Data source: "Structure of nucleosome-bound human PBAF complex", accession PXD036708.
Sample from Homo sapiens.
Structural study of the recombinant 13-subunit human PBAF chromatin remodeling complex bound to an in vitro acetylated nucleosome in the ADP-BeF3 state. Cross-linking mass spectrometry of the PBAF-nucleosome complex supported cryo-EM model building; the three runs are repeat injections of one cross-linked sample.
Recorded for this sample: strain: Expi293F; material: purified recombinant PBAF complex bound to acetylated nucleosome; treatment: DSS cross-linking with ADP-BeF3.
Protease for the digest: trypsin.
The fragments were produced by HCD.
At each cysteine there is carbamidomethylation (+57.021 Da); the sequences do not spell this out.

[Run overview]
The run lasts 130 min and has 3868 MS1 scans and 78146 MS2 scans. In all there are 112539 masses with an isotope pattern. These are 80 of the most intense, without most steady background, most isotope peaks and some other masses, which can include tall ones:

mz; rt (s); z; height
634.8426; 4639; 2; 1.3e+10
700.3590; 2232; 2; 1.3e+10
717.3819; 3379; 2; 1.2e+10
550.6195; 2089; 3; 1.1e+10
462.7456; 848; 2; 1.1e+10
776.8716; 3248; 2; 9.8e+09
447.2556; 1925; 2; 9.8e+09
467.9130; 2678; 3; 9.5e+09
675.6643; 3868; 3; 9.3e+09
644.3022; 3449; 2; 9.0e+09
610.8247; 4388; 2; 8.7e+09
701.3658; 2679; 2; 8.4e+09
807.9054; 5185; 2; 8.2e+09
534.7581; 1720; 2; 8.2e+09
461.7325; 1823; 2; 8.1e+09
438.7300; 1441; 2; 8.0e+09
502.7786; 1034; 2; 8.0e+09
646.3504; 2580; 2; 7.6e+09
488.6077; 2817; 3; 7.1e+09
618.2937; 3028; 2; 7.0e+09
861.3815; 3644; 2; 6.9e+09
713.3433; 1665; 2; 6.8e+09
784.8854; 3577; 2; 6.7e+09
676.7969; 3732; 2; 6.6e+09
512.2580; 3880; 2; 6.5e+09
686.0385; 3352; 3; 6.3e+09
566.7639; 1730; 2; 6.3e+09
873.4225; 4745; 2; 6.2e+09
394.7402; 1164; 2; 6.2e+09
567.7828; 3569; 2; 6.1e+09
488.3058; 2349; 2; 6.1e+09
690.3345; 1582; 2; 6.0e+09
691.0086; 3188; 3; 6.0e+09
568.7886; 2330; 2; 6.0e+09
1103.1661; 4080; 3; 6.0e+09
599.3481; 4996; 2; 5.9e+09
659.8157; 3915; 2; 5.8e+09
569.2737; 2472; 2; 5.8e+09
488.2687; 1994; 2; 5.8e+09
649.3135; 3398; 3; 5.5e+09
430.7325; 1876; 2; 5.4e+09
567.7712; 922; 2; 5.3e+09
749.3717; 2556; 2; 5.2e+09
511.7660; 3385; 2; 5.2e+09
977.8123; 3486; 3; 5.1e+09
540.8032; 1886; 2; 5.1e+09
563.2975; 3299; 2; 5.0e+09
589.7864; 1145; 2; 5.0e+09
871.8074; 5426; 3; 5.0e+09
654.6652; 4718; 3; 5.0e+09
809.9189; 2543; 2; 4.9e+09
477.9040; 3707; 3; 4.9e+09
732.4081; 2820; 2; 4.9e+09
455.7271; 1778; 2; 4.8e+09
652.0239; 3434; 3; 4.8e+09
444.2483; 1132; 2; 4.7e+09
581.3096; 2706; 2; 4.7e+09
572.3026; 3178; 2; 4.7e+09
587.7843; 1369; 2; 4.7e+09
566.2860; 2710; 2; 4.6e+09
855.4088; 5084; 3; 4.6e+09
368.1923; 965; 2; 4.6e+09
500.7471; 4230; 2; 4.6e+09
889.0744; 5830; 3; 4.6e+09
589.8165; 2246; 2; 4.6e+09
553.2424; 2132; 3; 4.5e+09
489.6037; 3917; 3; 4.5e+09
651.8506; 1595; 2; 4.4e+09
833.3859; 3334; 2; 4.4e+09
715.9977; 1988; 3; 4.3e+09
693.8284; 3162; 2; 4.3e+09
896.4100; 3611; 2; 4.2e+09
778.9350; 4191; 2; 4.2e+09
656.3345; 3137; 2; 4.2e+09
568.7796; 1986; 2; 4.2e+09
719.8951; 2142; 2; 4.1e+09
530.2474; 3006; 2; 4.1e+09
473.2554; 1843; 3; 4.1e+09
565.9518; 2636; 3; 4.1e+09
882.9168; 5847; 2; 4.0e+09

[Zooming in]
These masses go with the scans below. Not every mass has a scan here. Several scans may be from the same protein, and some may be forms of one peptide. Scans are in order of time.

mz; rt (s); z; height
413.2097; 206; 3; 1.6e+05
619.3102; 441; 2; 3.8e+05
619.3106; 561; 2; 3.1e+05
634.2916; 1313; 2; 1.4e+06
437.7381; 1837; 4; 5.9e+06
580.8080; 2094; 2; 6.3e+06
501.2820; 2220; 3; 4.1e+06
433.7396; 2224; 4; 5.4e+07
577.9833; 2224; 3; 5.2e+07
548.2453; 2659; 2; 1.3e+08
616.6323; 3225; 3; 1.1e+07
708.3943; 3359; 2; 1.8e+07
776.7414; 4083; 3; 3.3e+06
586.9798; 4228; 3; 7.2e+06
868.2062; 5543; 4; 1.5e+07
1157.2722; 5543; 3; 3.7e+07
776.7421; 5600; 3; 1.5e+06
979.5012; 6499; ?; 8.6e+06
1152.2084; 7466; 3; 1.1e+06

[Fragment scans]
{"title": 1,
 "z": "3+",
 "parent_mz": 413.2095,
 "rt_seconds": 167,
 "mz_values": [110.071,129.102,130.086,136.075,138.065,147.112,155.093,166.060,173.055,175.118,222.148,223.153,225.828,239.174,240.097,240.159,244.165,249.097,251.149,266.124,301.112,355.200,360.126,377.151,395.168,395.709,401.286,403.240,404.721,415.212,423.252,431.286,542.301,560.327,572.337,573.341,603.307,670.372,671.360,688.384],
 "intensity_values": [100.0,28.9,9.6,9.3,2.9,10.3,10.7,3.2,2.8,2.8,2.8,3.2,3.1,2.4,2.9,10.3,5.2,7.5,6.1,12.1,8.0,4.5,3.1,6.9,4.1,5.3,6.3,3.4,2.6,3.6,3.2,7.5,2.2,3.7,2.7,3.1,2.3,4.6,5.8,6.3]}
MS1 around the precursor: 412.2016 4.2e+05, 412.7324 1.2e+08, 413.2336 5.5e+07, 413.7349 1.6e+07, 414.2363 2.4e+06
Annotation:
147.112 y1
603.307 b7
129.102 y1-H2O
130.086 y1-NH3
Putative peptide: KSTAGSAAAM[Oxidation]AGAK (0.60)
Source protein: Chromatin-remodeling ATPase INO80 (INO80, Q9ULG1), if the peptide is right

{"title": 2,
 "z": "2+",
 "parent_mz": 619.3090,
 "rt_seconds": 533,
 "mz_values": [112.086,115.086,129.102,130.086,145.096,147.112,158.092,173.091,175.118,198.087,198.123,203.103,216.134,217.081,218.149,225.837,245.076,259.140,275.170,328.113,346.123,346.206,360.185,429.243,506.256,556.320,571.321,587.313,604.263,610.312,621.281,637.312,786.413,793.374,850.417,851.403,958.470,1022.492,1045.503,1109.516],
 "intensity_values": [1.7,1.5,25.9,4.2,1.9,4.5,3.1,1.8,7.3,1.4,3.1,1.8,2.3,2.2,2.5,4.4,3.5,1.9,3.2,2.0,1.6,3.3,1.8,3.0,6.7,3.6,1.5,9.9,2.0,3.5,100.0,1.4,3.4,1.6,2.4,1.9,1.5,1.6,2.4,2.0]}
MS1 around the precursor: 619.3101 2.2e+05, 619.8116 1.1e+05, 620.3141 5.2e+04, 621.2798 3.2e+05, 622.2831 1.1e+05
Annotation:
147.112 y1
218.149 y2
275.170 y3
346.206 y4
793.374 y9
850.417 y10
1022.492 y12
1109.516 y13
216.134 b2
129.102 y1-H2O
130.086 y1-NH3
429.243 y5-CH4SO
571.321 y7-CH4SO
786.413 y10-CH4SO
198.123 b2-H2O
587.313 parent-CH4SO++
610.312 parent-H2O++
Putative peptide: KSTAGSAAAM[Oxidation]AGAK (0.90)
Source protein: Chromatin-remodeling ATPase INO80 (INO80, Q9ULG1)

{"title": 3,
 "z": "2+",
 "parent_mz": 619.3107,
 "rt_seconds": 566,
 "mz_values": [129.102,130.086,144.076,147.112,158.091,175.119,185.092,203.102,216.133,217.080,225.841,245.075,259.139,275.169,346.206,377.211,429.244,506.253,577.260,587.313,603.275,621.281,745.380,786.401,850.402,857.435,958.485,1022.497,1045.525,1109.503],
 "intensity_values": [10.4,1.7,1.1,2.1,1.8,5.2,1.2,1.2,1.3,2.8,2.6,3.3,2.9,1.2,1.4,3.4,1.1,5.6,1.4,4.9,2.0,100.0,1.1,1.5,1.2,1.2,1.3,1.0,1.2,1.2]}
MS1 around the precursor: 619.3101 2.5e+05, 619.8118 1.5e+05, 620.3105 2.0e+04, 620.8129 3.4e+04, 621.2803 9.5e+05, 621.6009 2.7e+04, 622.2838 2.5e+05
Same precursor as scan 2. The peaks in common include that scan's b2, y1, y3, y4, y10 and y12.
Annotation:
147.112 y1
275.169 y3
346.206 y4
850.402 y10
1022.497 y12
216.133 b2
745.380 b9
129.102 y1-H2O
130.086 y1-NH3
429.244 y5-CH4SO
786.401 y10-CH4SO
958.485 y12-CH4SO
1045.525 y13-CH4SO
587.313 parent-CH4SO++
Putative peptide: KSTAGSAAAM[Oxidation]AGAK (0.90)
Source protein: Chromatin-remodeling ATPase INO80 (INO80, Q9ULG1)

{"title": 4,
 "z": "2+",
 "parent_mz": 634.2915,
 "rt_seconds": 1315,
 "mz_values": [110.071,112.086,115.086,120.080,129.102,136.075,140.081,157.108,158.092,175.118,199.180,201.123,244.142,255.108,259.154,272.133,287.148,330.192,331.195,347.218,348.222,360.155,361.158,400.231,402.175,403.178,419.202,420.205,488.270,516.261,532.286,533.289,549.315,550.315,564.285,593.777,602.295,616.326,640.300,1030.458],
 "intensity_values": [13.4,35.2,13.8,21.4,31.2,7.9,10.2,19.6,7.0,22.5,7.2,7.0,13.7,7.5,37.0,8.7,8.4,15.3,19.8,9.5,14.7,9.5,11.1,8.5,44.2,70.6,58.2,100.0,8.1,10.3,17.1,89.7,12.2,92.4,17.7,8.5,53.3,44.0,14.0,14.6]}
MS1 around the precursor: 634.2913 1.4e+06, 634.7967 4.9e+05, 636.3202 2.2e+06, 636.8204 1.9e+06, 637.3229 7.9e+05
Annotation:
175.118 y1
564.285 y4
272.133 b2
157.108 y1-H2O
158.092 y1-NH3
255.108 b2-NH3
640.300 b6-CH4SO
244.142 a2
602.295 parent-CH4SO++
112.086 Imm-R-NH3
120.080 Imm-F
Putative peptide: RDM[Oxidation]VADFQNR (0.90)
Source protein: Chromatin-remodeling ATPase INO80 (INO80, Q9ULG1)

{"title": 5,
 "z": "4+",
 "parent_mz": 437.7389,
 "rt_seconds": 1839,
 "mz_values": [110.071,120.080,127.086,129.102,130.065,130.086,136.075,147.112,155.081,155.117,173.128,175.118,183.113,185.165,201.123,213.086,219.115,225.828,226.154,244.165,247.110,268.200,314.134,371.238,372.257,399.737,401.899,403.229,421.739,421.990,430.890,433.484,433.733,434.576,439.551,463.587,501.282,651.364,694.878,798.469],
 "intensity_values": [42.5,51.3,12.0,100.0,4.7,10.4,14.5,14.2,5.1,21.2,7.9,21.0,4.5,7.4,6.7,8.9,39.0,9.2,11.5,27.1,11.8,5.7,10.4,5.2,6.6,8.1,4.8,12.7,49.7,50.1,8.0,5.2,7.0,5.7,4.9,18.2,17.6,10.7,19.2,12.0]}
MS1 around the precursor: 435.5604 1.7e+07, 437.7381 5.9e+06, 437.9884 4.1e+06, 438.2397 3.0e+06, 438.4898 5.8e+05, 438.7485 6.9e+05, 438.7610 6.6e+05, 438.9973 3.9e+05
Annotation:
147.112 y1
244.165 y2
372.257 y3
798.469 y7
399.737 y7++
651.364 y12++
434.576 y12+++
694.878 y13++
463.587 y13+++
501.282 y14+++
247.110 b2
129.102 y1-H2O
130.086 y1-NH3
226.154 y2-H2O
183.113 b2-CH4SO
219.115 a2
421.739 parent-CH4SO++++
433.484 parent-NH3++++
314.134 int PDT
120.080 Imm-F
421.990 parent-CH4SO++++ isotope
433.733 parent-NH3++++ isotope
Putative peptide: M[Oxidation]VISGGNFKPDTLKPK (0.90)
Source protein: Chromatin-remodeling ATPase INO80 (INO80, Q9ULG1)

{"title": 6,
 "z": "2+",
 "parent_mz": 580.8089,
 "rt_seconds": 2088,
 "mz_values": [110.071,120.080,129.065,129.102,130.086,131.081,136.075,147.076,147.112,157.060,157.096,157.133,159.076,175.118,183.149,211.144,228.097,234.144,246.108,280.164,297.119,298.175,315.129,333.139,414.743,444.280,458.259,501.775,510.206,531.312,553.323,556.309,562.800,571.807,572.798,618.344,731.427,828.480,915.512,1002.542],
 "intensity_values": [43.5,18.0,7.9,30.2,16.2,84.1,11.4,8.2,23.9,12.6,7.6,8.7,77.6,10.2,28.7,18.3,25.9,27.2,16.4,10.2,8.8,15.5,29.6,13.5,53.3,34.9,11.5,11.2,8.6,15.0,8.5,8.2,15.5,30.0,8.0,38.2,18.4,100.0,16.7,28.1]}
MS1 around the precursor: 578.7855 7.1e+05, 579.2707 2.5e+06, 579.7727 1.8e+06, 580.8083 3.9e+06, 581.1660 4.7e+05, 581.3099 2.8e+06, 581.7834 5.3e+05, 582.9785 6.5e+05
Annotation:
147.112 y1
234.144 y2
444.280 y4
531.312 y5
618.344 y6
731.427 y7
828.480 y8
414.743 y8++
915.512 y9
458.259 y9++
1002.542 y10
501.775 y10++
159.076 b2
246.108 b3
333.139 b4
129.102 y1-H2O
130.086 y1-NH3
228.097 b3-H2O
315.129 b4-H2O
131.081 a2
571.807 parent-H2O++
183.149 int PL-CO
211.144 int PL
280.164 int SPL-H2O
298.175 int SPL
Putative peptide: SASSPLSSPLSK (0.99)
Source protein: Chromatin-remodeling ATPase INO80 (INO80, Q9ULG1)

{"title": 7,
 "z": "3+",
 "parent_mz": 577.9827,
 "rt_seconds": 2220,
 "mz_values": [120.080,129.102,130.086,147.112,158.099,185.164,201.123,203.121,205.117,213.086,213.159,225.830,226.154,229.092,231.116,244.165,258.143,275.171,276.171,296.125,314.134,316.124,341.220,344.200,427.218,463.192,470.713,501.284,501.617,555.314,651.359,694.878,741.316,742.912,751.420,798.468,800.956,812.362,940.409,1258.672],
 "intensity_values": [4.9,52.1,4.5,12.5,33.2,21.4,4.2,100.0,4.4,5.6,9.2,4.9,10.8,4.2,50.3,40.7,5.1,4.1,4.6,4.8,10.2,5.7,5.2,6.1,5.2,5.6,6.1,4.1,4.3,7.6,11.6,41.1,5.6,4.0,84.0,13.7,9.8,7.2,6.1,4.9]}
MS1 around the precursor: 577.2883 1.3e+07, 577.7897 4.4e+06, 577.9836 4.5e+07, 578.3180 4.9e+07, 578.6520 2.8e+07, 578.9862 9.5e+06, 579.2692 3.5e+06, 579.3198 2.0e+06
Against scan 5, this peptide measures about 16.00 Da lighter. Recurring here: that scan's y1, y2, y7, y12++, y13++ and y14+++. Shifted by that mass: scan 5's b2 to 231.116.
Annotation:
147.112 y1
244.165 y2
798.468 y7
651.359 y12++
694.878 y13++
751.420 y14++
501.284 y14+++
800.956 y15++
231.116 b2
344.200 b3
129.102 y1-H2O
130.086 y1-NH3
226.154 y2-H2O
742.912 y14-NH3++
203.121 a2
185.164 int VI-CO
201.123 int IS
213.086 int PD
213.159 int VI
229.092 int GGN
258.143 int ISG
276.171 int FK
296.125 int PDT-H2O
314.134 int PDT
316.124 int SGGN
427.218 int PDTL
555.314 int PDTLK
120.080 Imm-F
501.617 y14+++ isotope
Putative peptide: MVISGGNFKPDTLKPK (0.90)
Source protein: Chromatin-remodeling ATPase INO80 (INO80, Q9ULG1)

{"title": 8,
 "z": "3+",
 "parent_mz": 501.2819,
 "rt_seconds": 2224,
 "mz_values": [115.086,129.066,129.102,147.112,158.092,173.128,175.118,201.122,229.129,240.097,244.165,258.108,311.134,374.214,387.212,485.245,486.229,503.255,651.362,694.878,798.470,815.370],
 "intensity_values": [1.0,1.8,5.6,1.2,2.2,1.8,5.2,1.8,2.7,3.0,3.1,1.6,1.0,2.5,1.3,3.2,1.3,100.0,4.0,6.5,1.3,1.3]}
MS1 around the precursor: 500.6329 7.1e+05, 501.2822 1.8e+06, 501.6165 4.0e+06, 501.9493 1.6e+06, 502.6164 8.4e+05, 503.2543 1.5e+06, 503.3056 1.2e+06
Relative to scan 7, the neutral mass is about 230.10 Da lighter. Shared peaks include that scan's y1, y2, y7, y12++ and y13++.
Annotation:
147.112 y1
244.165 y2
798.470 y7
651.362 y12++
694.878 y13++
201.122 b2
129.102 y1-H2O
173.128 a2
Putative peptide: ISGGNFKPDTLKPK (0.90)
Source protein: Chromatin-remodeling ATPase INO80 (INO80, Q9ULG1)

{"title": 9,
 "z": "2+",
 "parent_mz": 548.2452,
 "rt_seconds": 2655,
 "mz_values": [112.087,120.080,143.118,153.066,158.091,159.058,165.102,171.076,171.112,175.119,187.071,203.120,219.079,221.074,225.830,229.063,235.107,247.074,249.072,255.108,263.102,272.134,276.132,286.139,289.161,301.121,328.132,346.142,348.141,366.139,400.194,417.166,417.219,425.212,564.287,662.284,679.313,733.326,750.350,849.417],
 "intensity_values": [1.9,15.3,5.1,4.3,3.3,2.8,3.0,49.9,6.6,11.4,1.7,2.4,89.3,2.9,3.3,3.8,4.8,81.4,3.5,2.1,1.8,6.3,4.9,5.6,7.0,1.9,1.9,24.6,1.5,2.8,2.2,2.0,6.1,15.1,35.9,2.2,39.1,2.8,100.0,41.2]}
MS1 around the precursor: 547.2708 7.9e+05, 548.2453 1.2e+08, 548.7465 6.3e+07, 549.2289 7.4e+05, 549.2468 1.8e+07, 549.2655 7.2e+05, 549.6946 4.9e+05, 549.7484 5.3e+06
Annotation:
175.119 y1
289.161 y2
417.219 y3
564.287 y4
679.313 y5
750.350 y6
849.417 y7
425.212 y7++
247.074 b2
346.142 b3
158.091 y1-NH3
272.134 y2-NH3
400.194 y3-NH3
662.284 y5-NH3
733.326 y6-NH3
229.063 b2-H2O
328.132 b3-H2O
219.079 a2
143.118 int VA-CO
171.112 int VA
187.071 int AD
235.107 int DF-CO
263.102 int DF
276.132 int FQ
286.139 int VAD
112.087 Imm-R-NH3
120.080 Imm-F
Putative peptide: DMVADFQNR (0.99)
Source protein: Chromatin-remodeling ATPase INO80 (INO80, Q9ULG1)

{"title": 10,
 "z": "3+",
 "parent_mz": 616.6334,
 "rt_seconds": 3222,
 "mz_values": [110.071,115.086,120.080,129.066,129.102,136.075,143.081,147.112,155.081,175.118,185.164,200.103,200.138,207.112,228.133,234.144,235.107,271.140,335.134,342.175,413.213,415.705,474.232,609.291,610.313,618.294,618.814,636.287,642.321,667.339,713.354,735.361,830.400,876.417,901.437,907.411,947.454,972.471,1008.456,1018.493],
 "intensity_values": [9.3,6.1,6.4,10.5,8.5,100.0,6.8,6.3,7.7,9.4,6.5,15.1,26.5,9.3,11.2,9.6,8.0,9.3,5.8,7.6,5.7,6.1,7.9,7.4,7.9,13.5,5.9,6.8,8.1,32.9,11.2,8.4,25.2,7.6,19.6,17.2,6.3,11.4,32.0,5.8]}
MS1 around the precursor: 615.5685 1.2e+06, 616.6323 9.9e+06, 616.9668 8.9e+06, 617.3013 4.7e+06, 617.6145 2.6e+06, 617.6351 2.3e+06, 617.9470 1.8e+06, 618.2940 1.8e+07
Annotation:
147.112 y1
234.144 y2
610.313 y5
667.339 y6
830.400 y7
415.705 y7++
901.437 y8
972.471 y9
129.066 b2
200.103 b3
271.140 b4
342.175 b5
413.213 b6
642.321 b9
713.354 b10
876.417 b11
947.454 b12
1018.493 b13
129.102 y1-H2O
115.086 int AA-CO
143.081 int AA
207.112 int AY-CO
235.107 int AY
335.134 int GYN
136.075 Imm-Y
Putative peptide: AGAAAASAAAYAAYGYNVSK (0.99)
Source protein: Chromatin-remodeling ATPase INO80 (INO80, Q9ULG1)

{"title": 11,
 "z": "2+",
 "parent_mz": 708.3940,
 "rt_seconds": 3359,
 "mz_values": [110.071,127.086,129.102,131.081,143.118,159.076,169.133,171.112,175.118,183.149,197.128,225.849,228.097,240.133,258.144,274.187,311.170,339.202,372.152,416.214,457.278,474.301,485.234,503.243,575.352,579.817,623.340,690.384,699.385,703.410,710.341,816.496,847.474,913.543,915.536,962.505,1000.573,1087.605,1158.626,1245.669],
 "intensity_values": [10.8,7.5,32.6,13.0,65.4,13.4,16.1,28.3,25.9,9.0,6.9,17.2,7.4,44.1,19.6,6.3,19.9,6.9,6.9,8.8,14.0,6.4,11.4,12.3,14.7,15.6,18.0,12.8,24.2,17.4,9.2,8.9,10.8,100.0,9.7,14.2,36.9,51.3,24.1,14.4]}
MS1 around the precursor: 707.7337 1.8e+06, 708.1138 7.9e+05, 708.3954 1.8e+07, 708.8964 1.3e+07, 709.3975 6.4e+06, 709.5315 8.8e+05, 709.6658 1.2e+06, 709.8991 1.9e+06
Annotation:
175.118 y1
274.187 y2
474.301 y4
575.352 y5
703.410 y6
816.496 y7
913.543 y8
457.278 y8++
1000.573 y9
1087.605 y10
1245.669 y12
623.340 y12++
171.112 b2
258.144 b3
416.214 b5
503.243 b6
240.133 b3-H2O
311.170 b4-H2O
485.234 b6-H2O
143.118 a2
699.385 parent-H2O++
131.081 int SA-CO
159.076 int SA
339.202 int PLQ
Putative peptide: GISASSPLQTSLVR (0.99)
Source protein: Chromatin-remodeling ATPase INO80 (INO80, Q9ULG1)

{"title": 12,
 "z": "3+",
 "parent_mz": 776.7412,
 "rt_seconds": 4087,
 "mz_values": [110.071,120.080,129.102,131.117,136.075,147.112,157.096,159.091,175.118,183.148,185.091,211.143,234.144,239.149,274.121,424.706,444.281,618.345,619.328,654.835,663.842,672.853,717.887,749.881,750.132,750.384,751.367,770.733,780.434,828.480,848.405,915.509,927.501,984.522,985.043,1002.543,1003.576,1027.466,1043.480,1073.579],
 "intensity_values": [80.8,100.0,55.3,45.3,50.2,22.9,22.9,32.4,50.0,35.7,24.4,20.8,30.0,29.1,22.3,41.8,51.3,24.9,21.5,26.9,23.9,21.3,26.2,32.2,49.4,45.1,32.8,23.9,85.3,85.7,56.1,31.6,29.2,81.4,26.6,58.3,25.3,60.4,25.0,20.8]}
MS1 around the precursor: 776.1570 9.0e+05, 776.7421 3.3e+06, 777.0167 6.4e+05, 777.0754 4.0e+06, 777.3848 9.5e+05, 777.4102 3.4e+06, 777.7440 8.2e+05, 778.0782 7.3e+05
Against scan 6, the neutral mass is about 1167.60 Da heavier. The peaks in common include that scan's y1, y2, y4, y6, y8, y9 and y10.
Annotation:
147.112 y1
234.144 y2
444.281 y4
618.345 y6
828.480 y8
915.509 y9
1002.543 y10
1073.579 y11
672.853 y14++
780.434 b8
927.501 b9
984.522 b10
663.842 b14++
129.102 y1-H2O
239.149 b2-NH3
120.080 b2-NH3++
654.835 b14-H2O++
770.733 parent-H2O+++
157.096 int PS-CO
183.148 int PL-CO
185.091 int PS
211.143 int PL
Putative peptide: VRPAGLADFGPSSASSPLSSPLSK (0.90)
Source protein: Chromatin-remodeling ATPase INO80 (INO80, Q9ULG1)

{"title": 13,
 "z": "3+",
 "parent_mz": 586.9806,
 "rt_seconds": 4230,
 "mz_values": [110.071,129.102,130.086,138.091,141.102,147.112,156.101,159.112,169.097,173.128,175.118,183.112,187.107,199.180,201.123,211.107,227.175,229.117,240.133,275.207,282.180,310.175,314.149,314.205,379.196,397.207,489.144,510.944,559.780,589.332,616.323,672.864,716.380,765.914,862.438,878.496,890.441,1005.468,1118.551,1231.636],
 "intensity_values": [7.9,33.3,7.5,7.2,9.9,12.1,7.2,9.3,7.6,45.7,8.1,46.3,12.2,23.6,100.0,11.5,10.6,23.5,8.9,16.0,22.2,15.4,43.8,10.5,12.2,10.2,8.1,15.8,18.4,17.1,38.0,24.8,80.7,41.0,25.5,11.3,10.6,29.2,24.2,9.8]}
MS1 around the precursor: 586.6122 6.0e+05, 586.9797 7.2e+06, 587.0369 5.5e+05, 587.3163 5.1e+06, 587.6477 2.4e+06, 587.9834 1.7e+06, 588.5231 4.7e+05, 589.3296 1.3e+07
Annotation:
147.112 y1
275.207 y2
890.441 y7
1005.468 y8
1118.551 y9
559.780 y9++
1231.636 y10
616.323 y10++
672.864 y11++
716.380 y12++
765.914 y13++
510.944 y13+++
229.117 b2
129.102 y1-H2O
130.086 y1-NH3
211.107 b2-H2O
310.175 b3-H2O
397.207 b4-H2O
201.123 a2
159.112 int VS-CO
169.097 int VS-H2O
187.107 int VS
199.180 int LL-CO
227.175 int LL
314.205 int SLL
489.144 int DDEE
Putative peptide: EVVSLLLDDEELEKK (0.99)
Source protein: Chromatin-remodeling ATPase INO80 (INO80, Q9ULG1)

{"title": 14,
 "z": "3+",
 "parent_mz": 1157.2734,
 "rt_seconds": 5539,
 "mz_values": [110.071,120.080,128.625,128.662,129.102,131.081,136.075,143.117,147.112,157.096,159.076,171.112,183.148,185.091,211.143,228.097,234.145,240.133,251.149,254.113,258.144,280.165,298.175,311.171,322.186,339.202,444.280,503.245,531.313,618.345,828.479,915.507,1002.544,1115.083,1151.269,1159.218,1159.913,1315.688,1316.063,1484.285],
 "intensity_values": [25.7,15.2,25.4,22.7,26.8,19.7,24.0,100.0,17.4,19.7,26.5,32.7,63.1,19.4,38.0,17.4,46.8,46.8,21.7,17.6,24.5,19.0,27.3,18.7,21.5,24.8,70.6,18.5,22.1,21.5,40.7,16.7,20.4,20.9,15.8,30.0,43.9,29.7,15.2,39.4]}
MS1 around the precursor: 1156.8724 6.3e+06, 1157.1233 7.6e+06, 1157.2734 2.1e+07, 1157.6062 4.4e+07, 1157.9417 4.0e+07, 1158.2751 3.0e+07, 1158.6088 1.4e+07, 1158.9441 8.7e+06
Relative to scan 12, this peptide measures about 1141.60 Da heavier. The peaks in common include scan 12's y1, y2, y4, y6, y8, y9 and y10.
Annotation:
147.112 y1
234.145 y2
444.280 y4
531.313 y5
618.345 y6
828.479 y8
915.507 y9
1002.544 y10
1115.083 y23++
1484.285 y30++
171.112 b2
258.144 b3
503.245 b6
129.102 y1-H2O
240.133 b3-H2O
311.171 b4-H2O
143.117 a2
1151.269 parent-H2O+++
131.081 int SA-CO
157.096 int SP-CO
159.076 int SA
183.148 int PL-CO
185.091 int SP
211.143 int PL
280.165 int SPL-H2O
298.175 int SPL
339.202 int PLQ
120.080 Imm-F
Putative peptide: GISASSPLQTSLVRPAGLADFGPSSASSPLSSPLSK (0.90)
Source protein: Chromatin-remodeling ATPase INO80 (INO80, Q9ULG1)

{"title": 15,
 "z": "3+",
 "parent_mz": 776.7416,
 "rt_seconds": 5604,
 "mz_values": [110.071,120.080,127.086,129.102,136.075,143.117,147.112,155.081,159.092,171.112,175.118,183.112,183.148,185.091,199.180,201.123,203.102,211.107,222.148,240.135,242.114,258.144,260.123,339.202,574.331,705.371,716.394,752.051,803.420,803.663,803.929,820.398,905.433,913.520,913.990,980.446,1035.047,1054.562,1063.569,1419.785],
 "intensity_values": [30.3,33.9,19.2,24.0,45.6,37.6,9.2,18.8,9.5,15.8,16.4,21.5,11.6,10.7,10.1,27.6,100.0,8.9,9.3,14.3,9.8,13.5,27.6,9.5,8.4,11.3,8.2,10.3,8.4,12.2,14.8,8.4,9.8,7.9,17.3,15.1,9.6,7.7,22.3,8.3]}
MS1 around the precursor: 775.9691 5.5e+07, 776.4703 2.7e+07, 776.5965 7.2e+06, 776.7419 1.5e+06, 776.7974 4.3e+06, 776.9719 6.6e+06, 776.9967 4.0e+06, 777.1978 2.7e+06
Annotation:
203.102 y2
260.123 y3
171.112 b2
258.144 b3
1035.047 b21++
1063.569 b22++
185.091 y2-H2O
242.114 y3-H2O
240.135 b3-H2O
1054.562 b22-H2O++
143.117 a2
127.086 int GP-CO
155.081 int GP
183.112 int IS-H2O
201.123 int IS
339.202 int PLQ
120.080 Imm-F
Putative peptide: GISASSPLQTSLVRPAGLADFGPS (0.60)
Source protein: Chromatin-remodeling ATPase INO80 (INO80, Q9ULG1), if the peptide is right

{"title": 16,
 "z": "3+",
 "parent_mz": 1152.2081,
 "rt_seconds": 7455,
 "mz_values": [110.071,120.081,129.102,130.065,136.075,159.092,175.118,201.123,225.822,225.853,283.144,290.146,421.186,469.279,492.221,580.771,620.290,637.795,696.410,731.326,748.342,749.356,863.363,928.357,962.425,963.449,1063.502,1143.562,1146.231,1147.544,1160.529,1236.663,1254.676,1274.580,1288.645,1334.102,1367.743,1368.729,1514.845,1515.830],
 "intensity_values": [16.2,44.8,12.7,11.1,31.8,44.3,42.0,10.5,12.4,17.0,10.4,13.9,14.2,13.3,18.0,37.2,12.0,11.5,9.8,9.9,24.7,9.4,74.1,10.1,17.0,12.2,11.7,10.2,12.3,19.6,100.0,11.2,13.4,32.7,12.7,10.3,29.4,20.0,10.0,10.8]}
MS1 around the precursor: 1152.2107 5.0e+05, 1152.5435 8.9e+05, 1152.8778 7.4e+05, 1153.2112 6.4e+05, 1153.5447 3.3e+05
Annotation:
175.118 y1
290.146 y2
421.186 y3
492.221 y4
620.290 y5
748.342 y6
863.363 y7
962.425 y8
1063.502 y9
1160.529 y10
580.771 y10++
1274.580 y11
637.795 y11++
469.279 b6
696.410 b8
1254.676 b14
1367.743 b15
1514.845 b16
731.326 y6-NH3
1236.663 b14-H2O
1146.231 parent-H2O+++
201.123 int TV
120.081 Imm-F
136.075 Imm-Y
159.092 Imm-W
Putative peptide: AGGLGINLTAADTVIFYDSDWNPTVDQQAMDR (0.99)
Source protein: Chromatin-remodeling ATPase INO80 (INO80, Q9ULG1)

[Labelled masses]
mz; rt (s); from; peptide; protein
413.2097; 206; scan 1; KSTAGSAAAM[Oxidation]AGAK (uncertain); INO80, if the peptide is right
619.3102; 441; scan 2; KSTAGSAAAM[Oxidation]AGAK; INO80
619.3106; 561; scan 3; KSTAGSAAAM[Oxidation]AGAK; INO80
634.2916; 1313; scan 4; RDM[Oxidation]VADFQNR; INO80
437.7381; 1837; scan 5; M[Oxidation]VISGGNFKPDTLKPK; INO80
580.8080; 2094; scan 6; SASSPLSSPLSK; INO80
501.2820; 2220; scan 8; ISGGNFKPDTLKPK; INO80
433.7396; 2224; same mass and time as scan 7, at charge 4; MVISGGNFKPDTLKPK; INO80
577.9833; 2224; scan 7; MVISGGNFKPDTLKPK; INO80
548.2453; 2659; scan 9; DMVADFQNR; INO80
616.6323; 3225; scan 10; AGAAAASAAAYAAYGYNVSK; INO80
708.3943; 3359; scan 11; GISASSPLQTSLVR; INO80
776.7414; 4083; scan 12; VRPAGLADFGPSSASSPLSSPLSK; INO80
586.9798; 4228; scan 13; EVVSLLLDDEELEKK; INO80
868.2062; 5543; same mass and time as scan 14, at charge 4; GISASSPLQTSLVRPAGLADFGPSSASSPLSSPLSK; INO80
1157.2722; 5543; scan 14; GISASSPLQTSLVRPAGLADFGPSSASSPLSSPLSK; INO80
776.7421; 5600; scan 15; GISASSPLQTSLVRPAGLADFGPS (uncertain); INO80, if the peptide is right
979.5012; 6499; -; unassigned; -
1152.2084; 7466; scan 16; AGGLGINLTAADTVIFYDSDWNPTVDQQAMDR; INO80

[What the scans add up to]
- Scans 2, 3, 4, 5, 6, 7, 8, 9, 10, 11, 12, 13, 14 and 16: 12 peptides of Chromatin-remodeling ATPase INO80 (INO80, Q9ULG1). These scans cover residues 1157-1166, 1178-1209, 1247-1277 and 1451-1520 of its 1556 residues. Scans 1 and 15 may belong here too.